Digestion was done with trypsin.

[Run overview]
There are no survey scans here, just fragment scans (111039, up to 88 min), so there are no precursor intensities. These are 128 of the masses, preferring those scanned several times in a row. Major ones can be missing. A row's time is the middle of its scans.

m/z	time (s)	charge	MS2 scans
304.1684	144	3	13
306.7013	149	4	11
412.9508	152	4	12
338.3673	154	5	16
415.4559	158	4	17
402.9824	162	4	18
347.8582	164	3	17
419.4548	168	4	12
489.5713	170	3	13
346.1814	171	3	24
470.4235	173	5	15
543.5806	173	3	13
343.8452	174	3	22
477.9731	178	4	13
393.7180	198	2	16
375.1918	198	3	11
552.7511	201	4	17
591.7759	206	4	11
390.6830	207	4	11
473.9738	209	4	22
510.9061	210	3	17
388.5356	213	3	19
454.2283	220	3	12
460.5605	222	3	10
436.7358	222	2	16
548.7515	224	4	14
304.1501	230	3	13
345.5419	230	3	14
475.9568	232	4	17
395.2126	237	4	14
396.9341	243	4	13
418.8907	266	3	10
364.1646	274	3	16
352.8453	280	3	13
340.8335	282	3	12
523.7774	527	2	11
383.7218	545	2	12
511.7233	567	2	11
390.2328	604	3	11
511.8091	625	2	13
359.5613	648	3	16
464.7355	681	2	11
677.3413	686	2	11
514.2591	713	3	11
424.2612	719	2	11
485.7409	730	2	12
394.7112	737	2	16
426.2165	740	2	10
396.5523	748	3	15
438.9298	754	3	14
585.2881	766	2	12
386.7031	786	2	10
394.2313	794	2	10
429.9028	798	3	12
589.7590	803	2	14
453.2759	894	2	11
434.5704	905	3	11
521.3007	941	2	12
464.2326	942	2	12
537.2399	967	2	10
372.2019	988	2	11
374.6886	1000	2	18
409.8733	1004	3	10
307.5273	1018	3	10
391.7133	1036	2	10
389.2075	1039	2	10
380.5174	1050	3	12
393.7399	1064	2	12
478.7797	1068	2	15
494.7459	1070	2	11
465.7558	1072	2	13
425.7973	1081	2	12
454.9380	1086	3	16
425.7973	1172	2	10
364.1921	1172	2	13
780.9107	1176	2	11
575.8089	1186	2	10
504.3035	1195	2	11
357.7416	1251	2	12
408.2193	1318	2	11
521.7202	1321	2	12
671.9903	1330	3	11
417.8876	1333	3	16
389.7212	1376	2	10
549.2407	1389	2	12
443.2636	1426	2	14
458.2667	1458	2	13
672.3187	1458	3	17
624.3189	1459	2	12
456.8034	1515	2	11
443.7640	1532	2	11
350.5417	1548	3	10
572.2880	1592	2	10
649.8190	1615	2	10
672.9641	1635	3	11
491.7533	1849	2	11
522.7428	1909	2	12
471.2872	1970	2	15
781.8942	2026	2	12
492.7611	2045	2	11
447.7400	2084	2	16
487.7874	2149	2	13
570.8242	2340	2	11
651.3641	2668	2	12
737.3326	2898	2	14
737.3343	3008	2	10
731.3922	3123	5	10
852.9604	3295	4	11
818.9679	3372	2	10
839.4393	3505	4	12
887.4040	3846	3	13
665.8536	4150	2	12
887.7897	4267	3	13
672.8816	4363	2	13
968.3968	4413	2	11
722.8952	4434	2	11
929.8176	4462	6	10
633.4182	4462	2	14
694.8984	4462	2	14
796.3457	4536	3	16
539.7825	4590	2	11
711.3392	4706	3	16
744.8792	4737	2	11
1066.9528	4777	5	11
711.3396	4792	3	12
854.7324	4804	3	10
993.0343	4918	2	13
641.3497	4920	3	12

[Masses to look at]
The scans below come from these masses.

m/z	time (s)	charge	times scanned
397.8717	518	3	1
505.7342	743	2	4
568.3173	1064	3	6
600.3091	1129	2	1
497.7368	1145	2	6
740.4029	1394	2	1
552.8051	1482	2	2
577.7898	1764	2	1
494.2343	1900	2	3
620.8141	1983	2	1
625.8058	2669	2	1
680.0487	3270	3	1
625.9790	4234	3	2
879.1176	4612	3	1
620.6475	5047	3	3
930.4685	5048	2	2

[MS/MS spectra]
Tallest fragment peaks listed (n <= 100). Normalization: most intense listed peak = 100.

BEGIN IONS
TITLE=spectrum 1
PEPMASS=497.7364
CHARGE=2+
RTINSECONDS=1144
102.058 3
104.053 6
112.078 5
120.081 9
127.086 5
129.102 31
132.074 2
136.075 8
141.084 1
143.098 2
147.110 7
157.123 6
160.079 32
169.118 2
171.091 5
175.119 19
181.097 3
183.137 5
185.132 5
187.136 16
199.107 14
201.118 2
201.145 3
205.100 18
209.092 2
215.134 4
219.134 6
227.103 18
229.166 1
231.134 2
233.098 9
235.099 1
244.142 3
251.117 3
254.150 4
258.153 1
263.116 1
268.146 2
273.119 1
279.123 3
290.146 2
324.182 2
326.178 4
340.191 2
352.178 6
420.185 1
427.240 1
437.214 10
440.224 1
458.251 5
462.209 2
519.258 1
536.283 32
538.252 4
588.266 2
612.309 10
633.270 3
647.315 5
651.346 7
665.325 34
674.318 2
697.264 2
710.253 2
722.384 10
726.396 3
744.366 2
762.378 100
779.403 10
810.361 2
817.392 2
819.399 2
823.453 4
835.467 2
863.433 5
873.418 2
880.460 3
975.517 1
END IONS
Proposed peptides:
1. MTPEVFDR (99%)
Interpreted peaks: 762.378 = y6+, 665.325 = y5+, 536.283 = y4+, 175.119 = y1+, 227.103 = int(PE), 205.100 = a2+, 199.107 = int(TP), 437.214 = y3+, 120.081 = imm. F, 233.098 = b2+, 104.053 = imm. M, 863.433 = y7+, 647.315 = y5-H2O+, 181.097 = int(TP-H2O), 744.366 = y6-H2O+, 209.092 = int(PE-H2O), 588.266 = int(PEVFD), 290.146 = y2+, 420.185 = y3-NH3+, 273.119 = y2-NH3+, 519.258 = y4-NH3+

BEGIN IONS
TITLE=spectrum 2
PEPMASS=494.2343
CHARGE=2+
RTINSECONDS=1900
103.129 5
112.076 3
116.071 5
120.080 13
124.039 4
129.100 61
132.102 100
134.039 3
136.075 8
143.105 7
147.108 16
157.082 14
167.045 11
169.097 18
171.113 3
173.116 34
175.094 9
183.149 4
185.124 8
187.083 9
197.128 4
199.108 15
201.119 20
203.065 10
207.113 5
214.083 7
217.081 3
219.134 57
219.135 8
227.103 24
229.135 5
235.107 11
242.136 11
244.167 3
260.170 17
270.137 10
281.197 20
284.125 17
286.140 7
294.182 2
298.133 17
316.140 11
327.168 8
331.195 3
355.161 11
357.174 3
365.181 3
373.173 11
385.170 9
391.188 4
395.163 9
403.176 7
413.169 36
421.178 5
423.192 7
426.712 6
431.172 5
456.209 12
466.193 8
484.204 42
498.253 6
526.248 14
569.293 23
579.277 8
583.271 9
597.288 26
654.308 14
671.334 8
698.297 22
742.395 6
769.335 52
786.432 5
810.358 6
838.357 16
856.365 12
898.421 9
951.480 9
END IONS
Proposed peptides:
1. APEGELGDSL (99%)
Interpreted peaks: 132.102 = y1+, 219.134 = y2+, 769.335 = b8+, 484.204 = b5+, 413.169 = int(PEGE), 597.288 = b6+, 569.293 = a6+, 169.097 = b2+, 284.125 = int(PEG), 838.357 = b9-H2O+, 526.248 = int(PEGEL), 654.308 = b7+, 456.209 = a5+, 856.365 = b9+, 373.173 = y4-H2O+, 355.161 = b4+, 583.271 = int(PEGELG), 898.421 = y9-H2O+, 327.168 = a4+, 466.193 = b5-H2O+, 579.277 = b6-H2O+, 286.140 = int(LGD), 357.174 = int(GELG)

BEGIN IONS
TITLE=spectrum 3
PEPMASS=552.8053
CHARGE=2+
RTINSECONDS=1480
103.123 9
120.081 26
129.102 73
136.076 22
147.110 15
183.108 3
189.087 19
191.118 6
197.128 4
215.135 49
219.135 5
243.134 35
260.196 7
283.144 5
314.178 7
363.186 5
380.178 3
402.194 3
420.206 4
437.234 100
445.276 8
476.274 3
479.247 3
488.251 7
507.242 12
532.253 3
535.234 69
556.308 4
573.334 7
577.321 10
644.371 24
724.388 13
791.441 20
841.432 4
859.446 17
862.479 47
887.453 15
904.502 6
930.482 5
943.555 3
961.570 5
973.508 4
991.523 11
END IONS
Proposed peptides:
1. LEAFAQNLAK (99%)
Interpreted peaks: 129.102 = y1-H2O+, 862.479 = y8+, 243.134 = b2+, 120.081 = imm. F, 644.371 = y6+, 791.441 = y7+, 887.453 = b8+, 147.110 = y1+, 991.523 = y9+, 445.276 = y4+, 573.334 = y5+, 314.178 = y6-NH3++, 556.308 = y5-NH3+, 973.508 = y9-H2O+

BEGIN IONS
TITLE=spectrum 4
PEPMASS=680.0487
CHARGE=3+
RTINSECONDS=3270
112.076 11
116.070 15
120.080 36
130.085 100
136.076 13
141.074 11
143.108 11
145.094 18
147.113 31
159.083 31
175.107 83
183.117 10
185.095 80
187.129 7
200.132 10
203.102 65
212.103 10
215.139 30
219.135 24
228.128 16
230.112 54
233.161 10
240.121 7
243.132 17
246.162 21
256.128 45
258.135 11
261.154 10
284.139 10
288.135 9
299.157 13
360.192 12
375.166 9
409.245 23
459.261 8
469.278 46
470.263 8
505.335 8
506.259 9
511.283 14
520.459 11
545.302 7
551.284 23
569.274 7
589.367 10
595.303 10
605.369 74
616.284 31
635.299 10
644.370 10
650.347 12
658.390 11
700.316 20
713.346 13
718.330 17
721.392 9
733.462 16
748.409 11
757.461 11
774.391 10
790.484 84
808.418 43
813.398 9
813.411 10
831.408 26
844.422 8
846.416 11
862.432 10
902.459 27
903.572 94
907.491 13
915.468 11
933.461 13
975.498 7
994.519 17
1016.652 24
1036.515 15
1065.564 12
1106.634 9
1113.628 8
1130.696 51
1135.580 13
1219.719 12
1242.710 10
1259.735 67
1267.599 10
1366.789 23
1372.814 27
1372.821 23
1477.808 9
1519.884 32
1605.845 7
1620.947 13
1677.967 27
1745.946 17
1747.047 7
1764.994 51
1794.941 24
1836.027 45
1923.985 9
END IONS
Proposed peptides:
1. TTASGTFLENIIGKPVYVK (99%)
Interpreted peaks: 130.085 = y1-NH3+, 903.572 = y8+, 790.484 = y7+, 175.107 = a2+, 185.095 = b2-H2O+, 605.369 = y5+, 1259.735 = y11+, 203.102 = b2+, 1764.994 = y16+, 1130.696 = y10+, 1836.027 = y17+, 256.128 = b3-H2O+, 120.080 = imm. F, 1519.884 = y13+, 147.113 = y1+, 1677.967 = y15+, 1016.652 = y9+, 1372.821 = y12+, 409.245 = y3+, 733.462 = y6+, 1620.947 = y14+, 136.076 = imm. Y, 1135.580 = b11+, 360.192 = int(PVY), 1242.710 = y11-NH3+, 470.263 = int(LENI), 459.261 = int(PVYV)

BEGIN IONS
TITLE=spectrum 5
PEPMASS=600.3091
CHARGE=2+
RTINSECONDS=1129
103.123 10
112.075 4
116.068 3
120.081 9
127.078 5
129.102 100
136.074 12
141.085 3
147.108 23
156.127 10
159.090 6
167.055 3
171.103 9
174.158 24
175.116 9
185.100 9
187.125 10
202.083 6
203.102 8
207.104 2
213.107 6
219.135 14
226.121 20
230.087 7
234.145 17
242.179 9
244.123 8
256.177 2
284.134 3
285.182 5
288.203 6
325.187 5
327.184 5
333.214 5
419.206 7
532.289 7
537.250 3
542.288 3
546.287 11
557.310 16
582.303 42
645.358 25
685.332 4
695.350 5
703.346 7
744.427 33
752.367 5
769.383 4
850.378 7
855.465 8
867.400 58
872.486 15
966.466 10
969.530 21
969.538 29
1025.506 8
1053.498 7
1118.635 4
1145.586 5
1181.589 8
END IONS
Proposed peptides:
1. RFDIYGDVSK (99%)
Interpreted peaks: 129.102 = y1-H2O+, 867.400 = b7+, 234.145 = y2+, 136.074 = imm. Y, 966.466 = b8+, 120.081 = imm. F, 1025.506 = y9-H2O+, 850.378 = b7-NH3+, 1053.498 = b9+, 532.289 = b4+, 419.206 = b3+, 752.367 = b6+, 333.214 = y3+, 695.350 = b5+
Likely also present: NDPQVVEELR [z=2] - 288.203 = y2+, 546.287 = y4+, 645.358 = y5+, 744.427 = y6+, 872.486 = y7+, 969.538 = y8+

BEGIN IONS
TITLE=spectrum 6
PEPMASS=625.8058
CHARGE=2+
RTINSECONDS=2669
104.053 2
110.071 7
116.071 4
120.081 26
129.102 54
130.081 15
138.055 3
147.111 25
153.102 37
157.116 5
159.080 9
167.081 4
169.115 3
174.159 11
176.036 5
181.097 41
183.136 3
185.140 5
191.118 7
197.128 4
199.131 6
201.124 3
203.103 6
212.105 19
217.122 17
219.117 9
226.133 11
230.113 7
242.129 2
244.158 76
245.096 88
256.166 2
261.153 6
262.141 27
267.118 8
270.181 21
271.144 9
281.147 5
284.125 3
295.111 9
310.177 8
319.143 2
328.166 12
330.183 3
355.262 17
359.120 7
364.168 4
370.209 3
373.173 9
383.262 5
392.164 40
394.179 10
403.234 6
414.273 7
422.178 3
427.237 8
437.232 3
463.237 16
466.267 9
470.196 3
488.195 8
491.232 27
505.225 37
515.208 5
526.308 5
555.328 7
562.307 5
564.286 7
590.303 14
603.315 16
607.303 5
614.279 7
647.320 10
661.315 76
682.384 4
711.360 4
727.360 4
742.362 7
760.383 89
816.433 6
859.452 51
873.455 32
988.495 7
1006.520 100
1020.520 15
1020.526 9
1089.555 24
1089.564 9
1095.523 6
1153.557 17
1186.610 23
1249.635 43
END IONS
Proposed peptides:
1. PM[Oxidation]FVVGVNEDK (98%)
Interpreted peaks: 1006.520 = y9+, 760.383 = y7+, 245.096 = b2+, 661.315 = y6+, 129.102 = y1-H2O+, 859.452 = y8+, 181.097 = b2-CH4SO+, 392.164 = b3+, 505.225 = y4+, 491.232 = b4+, 262.141 = y2+, 120.081 = imm. F, 147.111 = y1+, 1089.555 = y10-CH4SO+, 1153.557 = y10+, 463.237 = a4+, 590.303 = b5+, 328.166 = b3-CH4SO+, 394.179 = int(M[Oxidation]FV), 647.320 = b6+, 373.173 = y3-H2O+, 295.111 = int(M[Oxidation]F), 427.237 = b4-CH4SO+, 488.195 = y4-NH3+, 267.118 = int(M[Oxidation]F-CO), 359.120 = int(NED), 403.234 = int(FVVG), 562.307 = a5+, 364.168 = a3+, 370.209 = int(VGVN), 256.166 = int(VVG), 104.053 = imm. M

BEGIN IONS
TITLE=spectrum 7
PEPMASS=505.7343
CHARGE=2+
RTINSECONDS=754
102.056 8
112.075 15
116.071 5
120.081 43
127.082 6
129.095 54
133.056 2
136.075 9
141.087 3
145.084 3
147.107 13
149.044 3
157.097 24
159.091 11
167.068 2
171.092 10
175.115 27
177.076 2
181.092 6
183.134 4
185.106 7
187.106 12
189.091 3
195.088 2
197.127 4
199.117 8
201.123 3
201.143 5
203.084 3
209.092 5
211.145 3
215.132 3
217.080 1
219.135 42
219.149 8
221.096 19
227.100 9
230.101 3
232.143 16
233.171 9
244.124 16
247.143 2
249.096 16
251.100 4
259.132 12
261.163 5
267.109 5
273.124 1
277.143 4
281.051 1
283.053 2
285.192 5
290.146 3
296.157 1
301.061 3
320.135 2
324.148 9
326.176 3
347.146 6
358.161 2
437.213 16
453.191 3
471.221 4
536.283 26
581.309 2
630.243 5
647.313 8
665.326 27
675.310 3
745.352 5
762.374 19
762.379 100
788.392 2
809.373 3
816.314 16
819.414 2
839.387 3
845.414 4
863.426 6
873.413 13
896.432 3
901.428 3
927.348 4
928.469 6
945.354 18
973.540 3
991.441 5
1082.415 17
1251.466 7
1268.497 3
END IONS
Compared with scan 1, the neutral mass is about 16.00 Da heavier. Recurring here: scan 1's y2+, y3+, y4+, y5+, y6+ and y7+.
Proposed peptides:
1. M[Oxidation]TPEVFDR (99%)
Interpreted peaks: 762.379 = y6+, 120.081 = imm. F, 665.326 = y5+, 536.283 = y4+, 221.096 = a2+, 437.213 = y3+, 647.313 = y5-H2O+, 102.056 = imm. E, 863.426 = y7+, 745.352 = y6-NH3+, 845.414 = y7-H2O+, 290.146 = y2+

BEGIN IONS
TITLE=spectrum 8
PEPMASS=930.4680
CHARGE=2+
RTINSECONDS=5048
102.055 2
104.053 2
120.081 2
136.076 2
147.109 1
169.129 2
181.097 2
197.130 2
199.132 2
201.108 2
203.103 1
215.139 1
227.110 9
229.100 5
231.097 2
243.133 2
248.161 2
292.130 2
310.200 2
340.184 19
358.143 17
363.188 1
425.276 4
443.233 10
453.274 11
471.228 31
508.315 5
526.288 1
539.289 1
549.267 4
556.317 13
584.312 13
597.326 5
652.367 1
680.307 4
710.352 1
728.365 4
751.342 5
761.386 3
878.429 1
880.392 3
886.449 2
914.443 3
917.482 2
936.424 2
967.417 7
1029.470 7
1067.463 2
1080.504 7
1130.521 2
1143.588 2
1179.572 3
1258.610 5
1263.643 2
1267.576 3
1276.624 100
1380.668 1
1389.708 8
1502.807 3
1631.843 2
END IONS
Proposed peptides:
1. MPELIPVLSEAMWDTK (99%)
Interpreted peaks: 1276.624 = y11+, 471.228 = b4+, 358.143 = b3+, 556.317 = a5+, 584.312 = b5+, 453.274 = int(PELI), 443.233 = a4+, 1389.708 = y12+, 1080.504 = y9+, 967.417 = y8+, 751.342 = y6+, 229.100 = b2+, 597.326 = int(PVLSEA), 1258.610 = y11-H2O+, 549.267 = y4+, 680.307 = y5+, 1179.572 = y10+, 1502.807 = y13+, 880.392 = y7+, 248.161 = y2+, 201.108 = a2+, 243.133 = int(EL), 197.130 = int(PV), 104.053 = imm. M, 1631.843 = y14+, 102.055 = imm. E, 363.188 = y3+, 215.139 = int(EL-CO), 526.288 = int(PVLSE)

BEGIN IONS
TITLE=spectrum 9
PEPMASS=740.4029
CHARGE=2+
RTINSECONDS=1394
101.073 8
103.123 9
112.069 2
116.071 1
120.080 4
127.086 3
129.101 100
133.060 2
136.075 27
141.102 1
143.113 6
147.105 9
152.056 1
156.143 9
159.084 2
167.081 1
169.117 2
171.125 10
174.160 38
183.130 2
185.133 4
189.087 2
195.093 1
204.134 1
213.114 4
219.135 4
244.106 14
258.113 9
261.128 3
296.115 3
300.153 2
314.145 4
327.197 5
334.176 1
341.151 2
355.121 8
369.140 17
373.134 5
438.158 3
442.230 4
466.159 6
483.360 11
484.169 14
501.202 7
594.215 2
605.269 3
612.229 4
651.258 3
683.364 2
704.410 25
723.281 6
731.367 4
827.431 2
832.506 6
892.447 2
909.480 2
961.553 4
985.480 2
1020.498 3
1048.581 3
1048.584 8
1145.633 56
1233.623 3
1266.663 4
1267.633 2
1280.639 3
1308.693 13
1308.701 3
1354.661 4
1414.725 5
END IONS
Proposed peptides:
1. GIYPSEKPYVLGR with an M+1 precursor (98%)
Interpreted peaks: 1145.633 = y10+, 136.075 = imm. Y, 704.410 = y6+, 1308.693 = y11+, 832.506 = y7+, 442.230 = int(PSEK), 961.553 = y8+, 1048.581 = y9+, 334.176 = b3+

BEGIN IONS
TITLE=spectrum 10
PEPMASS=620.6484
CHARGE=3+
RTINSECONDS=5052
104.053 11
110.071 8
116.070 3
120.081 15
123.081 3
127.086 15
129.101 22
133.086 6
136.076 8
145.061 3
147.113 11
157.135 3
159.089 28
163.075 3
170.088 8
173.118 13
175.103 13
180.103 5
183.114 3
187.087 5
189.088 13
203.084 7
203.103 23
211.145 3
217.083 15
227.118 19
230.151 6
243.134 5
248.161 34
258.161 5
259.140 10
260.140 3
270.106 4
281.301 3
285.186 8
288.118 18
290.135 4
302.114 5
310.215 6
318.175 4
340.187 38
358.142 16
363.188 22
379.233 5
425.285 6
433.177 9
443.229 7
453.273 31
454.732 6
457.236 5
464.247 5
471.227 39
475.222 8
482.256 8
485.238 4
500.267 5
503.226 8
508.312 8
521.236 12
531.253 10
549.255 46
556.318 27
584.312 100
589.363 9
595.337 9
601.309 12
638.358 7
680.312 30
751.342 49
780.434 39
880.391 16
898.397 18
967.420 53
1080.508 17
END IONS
Same neutral mass as scan 8, in a different charge state and at about the same time. Recurring here: that scan's b5+, y2+, y3+, y5+, y6+, y7+, y8+ and y9+.
Proposed peptides:
1. MPELIPVLSEAMWDTK (99%)
Interpreted peaks: 584.312 = b5+, 967.420 = y8+, 751.342 = y6+, 471.227 = b4+, 780.434 = b7+, 340.187 = int(PEL), 248.161 = y2+, 453.273 = int(PELI), 680.312 = y5+, 159.089 = imm. W, 556.318 = a5+, 129.101 = y1-H2O+, 363.188 = y3+, 288.118 = int(SEA), 1080.508 = y9+, 358.142 = b3+, 880.391 = y7+, 217.083 = int(SE), 189.088 = int(SE-CO), 147.113 = y1+, 104.053 = imm. M, 531.253 = y4-H2O+, 203.084 = int(AM), 310.215 = int(IPV), 230.151 = y2-H2O+, 302.114 = int(WD), 243.134 = int(EL), 211.145 = int(IP), 116.070 = y2-NH3++

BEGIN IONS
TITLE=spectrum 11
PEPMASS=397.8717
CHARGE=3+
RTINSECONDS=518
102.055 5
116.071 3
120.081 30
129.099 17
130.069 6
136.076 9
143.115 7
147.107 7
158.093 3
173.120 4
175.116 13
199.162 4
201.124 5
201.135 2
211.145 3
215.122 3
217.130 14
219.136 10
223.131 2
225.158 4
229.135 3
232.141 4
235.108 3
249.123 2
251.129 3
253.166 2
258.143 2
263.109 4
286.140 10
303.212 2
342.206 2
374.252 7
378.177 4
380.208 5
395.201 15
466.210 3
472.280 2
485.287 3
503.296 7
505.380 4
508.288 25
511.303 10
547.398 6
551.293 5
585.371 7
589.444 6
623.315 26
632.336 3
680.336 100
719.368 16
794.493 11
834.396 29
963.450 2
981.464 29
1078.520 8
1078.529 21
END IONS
Proposed peptides:
1. LPFDSEEAKR (99%)
Interpreted peaks: 120.081 = imm. F, 834.396 = y7+, 981.464 = y8+, 719.368 = y6+, 175.116 = y1+, 1078.520 = y9+, 374.252 = y3+, 503.296 = y4+, 102.055 = imm. E, 632.336 = y5+, 211.145 = b2+, 485.287 = y4-H2O+, 158.093 = y1-NH3+, 963.450 = y8-H2O+, 303.212 = y2+

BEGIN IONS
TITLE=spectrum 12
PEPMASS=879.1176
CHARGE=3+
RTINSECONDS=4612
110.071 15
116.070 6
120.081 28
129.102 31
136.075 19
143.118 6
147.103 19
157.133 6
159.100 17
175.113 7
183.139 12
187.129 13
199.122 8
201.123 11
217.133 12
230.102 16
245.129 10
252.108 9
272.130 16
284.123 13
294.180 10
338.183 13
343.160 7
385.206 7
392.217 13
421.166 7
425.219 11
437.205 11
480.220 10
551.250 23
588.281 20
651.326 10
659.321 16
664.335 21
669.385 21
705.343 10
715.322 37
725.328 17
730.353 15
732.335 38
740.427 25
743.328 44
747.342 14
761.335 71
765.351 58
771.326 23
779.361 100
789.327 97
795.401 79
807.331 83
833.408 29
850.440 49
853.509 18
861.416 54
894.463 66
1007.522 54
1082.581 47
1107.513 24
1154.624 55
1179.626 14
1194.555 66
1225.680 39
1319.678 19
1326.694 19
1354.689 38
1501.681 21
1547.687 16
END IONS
Proposed peptides:
1. KNIDVVAINDPFISVDYAAYMFK with an M+2 precursor (99%)
Interpreted peaks: 1194.555 = y10+, 1082.581 = b10+, 129.102 = y1-H2O+, 120.081 = imm. F, 740.427 = b7+, 1107.513 = y9+, 669.385 = b6+, 588.281 = y4+, 136.075 = imm. Y, 1326.694 = b12+, 853.509 = b8+, 659.321 = y5+, 730.353 = y6+, 1179.626 = b11+, 425.219 = y3+, 294.180 = y2+

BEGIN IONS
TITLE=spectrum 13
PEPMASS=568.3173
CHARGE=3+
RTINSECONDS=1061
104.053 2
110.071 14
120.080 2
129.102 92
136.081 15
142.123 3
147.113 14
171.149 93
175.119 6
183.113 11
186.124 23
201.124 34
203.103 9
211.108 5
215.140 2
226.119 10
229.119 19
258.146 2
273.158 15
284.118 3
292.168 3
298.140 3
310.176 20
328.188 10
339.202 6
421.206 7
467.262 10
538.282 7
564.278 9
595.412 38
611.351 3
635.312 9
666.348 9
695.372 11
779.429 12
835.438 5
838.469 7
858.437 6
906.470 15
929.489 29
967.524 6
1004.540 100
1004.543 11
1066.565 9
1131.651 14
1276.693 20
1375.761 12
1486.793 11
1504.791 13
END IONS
Proposed peptides:
1. VIDVSGKPQIQVEYK (80%)
2. VVEVSGKPQIQVEYK (10%)
Interpreted peaks for the leading candidate: 1004.540 = y8+, 129.102 = y1-H2O+, 310.176 = y2+, 1276.693 = y11+, 273.158 = int(SGK), 147.113 = y1+, 779.429 = y6+, 1375.761 = y12+, 695.372 = int(PQIQVE), 328.188 = b3+, 467.262 = int(PQIQ), 666.348 = y5+, 421.206 = y3-H2O+, 538.282 = y4+, 339.202 = int(PQI), 211.108 = y3-H2O++

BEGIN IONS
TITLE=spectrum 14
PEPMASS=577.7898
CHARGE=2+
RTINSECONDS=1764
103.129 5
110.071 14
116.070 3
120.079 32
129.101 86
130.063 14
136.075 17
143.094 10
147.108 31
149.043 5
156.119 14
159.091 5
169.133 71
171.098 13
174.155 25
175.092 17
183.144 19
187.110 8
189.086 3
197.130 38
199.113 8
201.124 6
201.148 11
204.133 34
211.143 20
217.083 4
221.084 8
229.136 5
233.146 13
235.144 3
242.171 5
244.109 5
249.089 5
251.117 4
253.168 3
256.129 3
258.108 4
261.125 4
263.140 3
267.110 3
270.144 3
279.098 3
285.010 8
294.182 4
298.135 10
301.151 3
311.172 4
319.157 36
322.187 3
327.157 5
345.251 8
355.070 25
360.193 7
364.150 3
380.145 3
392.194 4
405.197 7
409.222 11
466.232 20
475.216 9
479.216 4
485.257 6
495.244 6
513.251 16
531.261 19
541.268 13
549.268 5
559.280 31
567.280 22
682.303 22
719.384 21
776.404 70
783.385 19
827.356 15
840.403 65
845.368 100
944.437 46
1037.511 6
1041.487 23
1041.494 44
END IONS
Proposed peptides:
1. IPVYDTFN[Deamidated]GK (99%)
Interpreted peaks: 845.368 = y7+, 129.101 = y1-H2O+, 944.437 = y8+, 319.157 = y3+, 204.133 = y2+, 120.079 = imm. F, 1041.487 = y9+, 682.303 = y6+, 567.280 = y5+, 211.143 = b2+, 466.232 = y4+, 136.075 = imm. Y, 827.356 = y7-H2O+, 475.216 = int(PVYD), 187.110 = y2-NH3+, 360.193 = int(PVY), 549.268 = y5-H2O+, 479.216 = int(VYDT), 301.151 = y3-H2O+, 364.150 = int(DTF), 380.145 = int(YDT)

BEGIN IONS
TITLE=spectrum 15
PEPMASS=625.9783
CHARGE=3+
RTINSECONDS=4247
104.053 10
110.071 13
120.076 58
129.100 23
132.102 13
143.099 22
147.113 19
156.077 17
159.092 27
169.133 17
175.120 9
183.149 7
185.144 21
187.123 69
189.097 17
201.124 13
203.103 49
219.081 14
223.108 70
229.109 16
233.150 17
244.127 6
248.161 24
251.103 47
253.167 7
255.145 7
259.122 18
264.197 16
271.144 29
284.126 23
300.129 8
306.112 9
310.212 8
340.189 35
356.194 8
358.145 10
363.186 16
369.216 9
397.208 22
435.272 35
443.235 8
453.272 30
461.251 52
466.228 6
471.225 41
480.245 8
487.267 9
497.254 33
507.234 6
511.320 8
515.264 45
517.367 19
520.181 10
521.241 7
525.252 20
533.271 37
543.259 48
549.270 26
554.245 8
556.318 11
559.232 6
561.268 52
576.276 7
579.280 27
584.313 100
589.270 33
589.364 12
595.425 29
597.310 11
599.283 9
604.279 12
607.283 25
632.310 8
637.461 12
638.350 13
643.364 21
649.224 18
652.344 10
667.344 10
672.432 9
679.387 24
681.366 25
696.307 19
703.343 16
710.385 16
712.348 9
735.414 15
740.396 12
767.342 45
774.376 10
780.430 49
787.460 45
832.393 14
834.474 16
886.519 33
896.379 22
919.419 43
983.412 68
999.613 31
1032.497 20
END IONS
Compared with scan 10, this peptide measures about 15.99 Da heavier. Shared peaks include that scan's b3+, b4+, b5+, b7+, y1+, y2+ and y3+. Shifted by that mass: that scan's y5+ to 696.307, y6+ to 767.342, y7+ to 896.379, y8+ to 983.412.
Proposed peptides:
1. MPELIPVLSEAM[Oxidation]WDTK (55%)
2. MPELIPVLSESMWDTK (15%)
Interpreted peaks for the leading candidate: 584.313 = b5+, 983.412 = y8+, 780.430 = b7+, 767.342 = y6+, 919.419 = y8-CH4SO+, 471.225 = b4+, 340.189 = int(PEL), 589.270 = y10-H2O++, 453.272 = int(PELI), 159.092 = imm. W, 549.270 = y4+, 681.366 = b6+, 248.161 = y2+, 896.379 = y7+, 1032.497 = y9-CH4SO+, 696.307 = y5+, 147.113 = y1+, 363.186 = y3+, 703.343 = y12++, 556.318 = a5+, 358.145 = b3+, 104.053 = imm. M, 443.235 = a4+, 632.310 = y5-CH4SO+, 310.212 = int(IPV)

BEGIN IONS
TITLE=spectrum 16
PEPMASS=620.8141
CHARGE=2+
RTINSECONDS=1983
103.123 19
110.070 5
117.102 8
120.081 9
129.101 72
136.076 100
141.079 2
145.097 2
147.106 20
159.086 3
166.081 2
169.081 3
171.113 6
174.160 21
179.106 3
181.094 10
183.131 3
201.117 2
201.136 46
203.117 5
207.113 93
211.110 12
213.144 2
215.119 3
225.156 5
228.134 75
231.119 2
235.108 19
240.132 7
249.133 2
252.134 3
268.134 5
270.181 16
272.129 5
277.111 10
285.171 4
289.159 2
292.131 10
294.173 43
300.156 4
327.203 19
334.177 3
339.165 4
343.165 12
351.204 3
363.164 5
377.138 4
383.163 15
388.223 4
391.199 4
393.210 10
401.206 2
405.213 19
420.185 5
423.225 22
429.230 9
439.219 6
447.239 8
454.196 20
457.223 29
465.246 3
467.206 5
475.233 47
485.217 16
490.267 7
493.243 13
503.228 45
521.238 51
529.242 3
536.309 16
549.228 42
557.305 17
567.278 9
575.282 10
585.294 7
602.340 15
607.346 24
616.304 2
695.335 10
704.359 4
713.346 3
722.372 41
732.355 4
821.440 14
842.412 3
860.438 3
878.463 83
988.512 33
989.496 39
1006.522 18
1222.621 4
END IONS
Proposed peptides:
1. AYQGVDAIEFK (99%)
Interpreted peaks: 136.076 = imm. Y, 207.113 = a2+, 878.463 = y8+, 129.101 = y1-H2O+, 722.372 = y6+, 989.496 = y9-NH3+, 988.512 = y9-H2O+, 607.346 = y5+, 423.225 = y3+, 405.213 = y3-H2O+, 235.108 = b2+, 1006.522 = y9+, 536.309 = y4+, 821.440 = y7+, 120.081 = imm. F, 585.294 = y10++, 420.185 = b4+, 363.164 = b3+, 704.359 = y6-H2O+, 300.156 = int(DAI)

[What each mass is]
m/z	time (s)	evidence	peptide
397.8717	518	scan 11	LPFDSEEAKR
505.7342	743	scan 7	M[Oxidation]TPEVFDR
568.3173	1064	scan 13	VIDVSGKPQIQVEYK (uncertain)
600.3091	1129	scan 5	RFDIYGDVSK
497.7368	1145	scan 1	MTPEVFDR
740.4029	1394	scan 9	GIYPSEKPYVLGR with an M+1 precursor
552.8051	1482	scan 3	LEAFAQNLAK
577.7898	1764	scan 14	IPVYDTFN[Deamidated]GK
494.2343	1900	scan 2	APEGELGDSL
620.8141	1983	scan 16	AYQGVDAIEFK
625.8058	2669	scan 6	PM[Oxidation]FVVGVNEDK
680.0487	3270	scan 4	TTASGTFLENIIGKPVYVK
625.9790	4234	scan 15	MPELIPVLSEAM[Oxidation]WDTK (uncertain)
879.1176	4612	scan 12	KNIDVVAINDPFISVDYAAYMFK with an M+2 precursor
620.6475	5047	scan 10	MPELIPVLSEAMWDTK
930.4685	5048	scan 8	MPELIPVLSEAMWDTK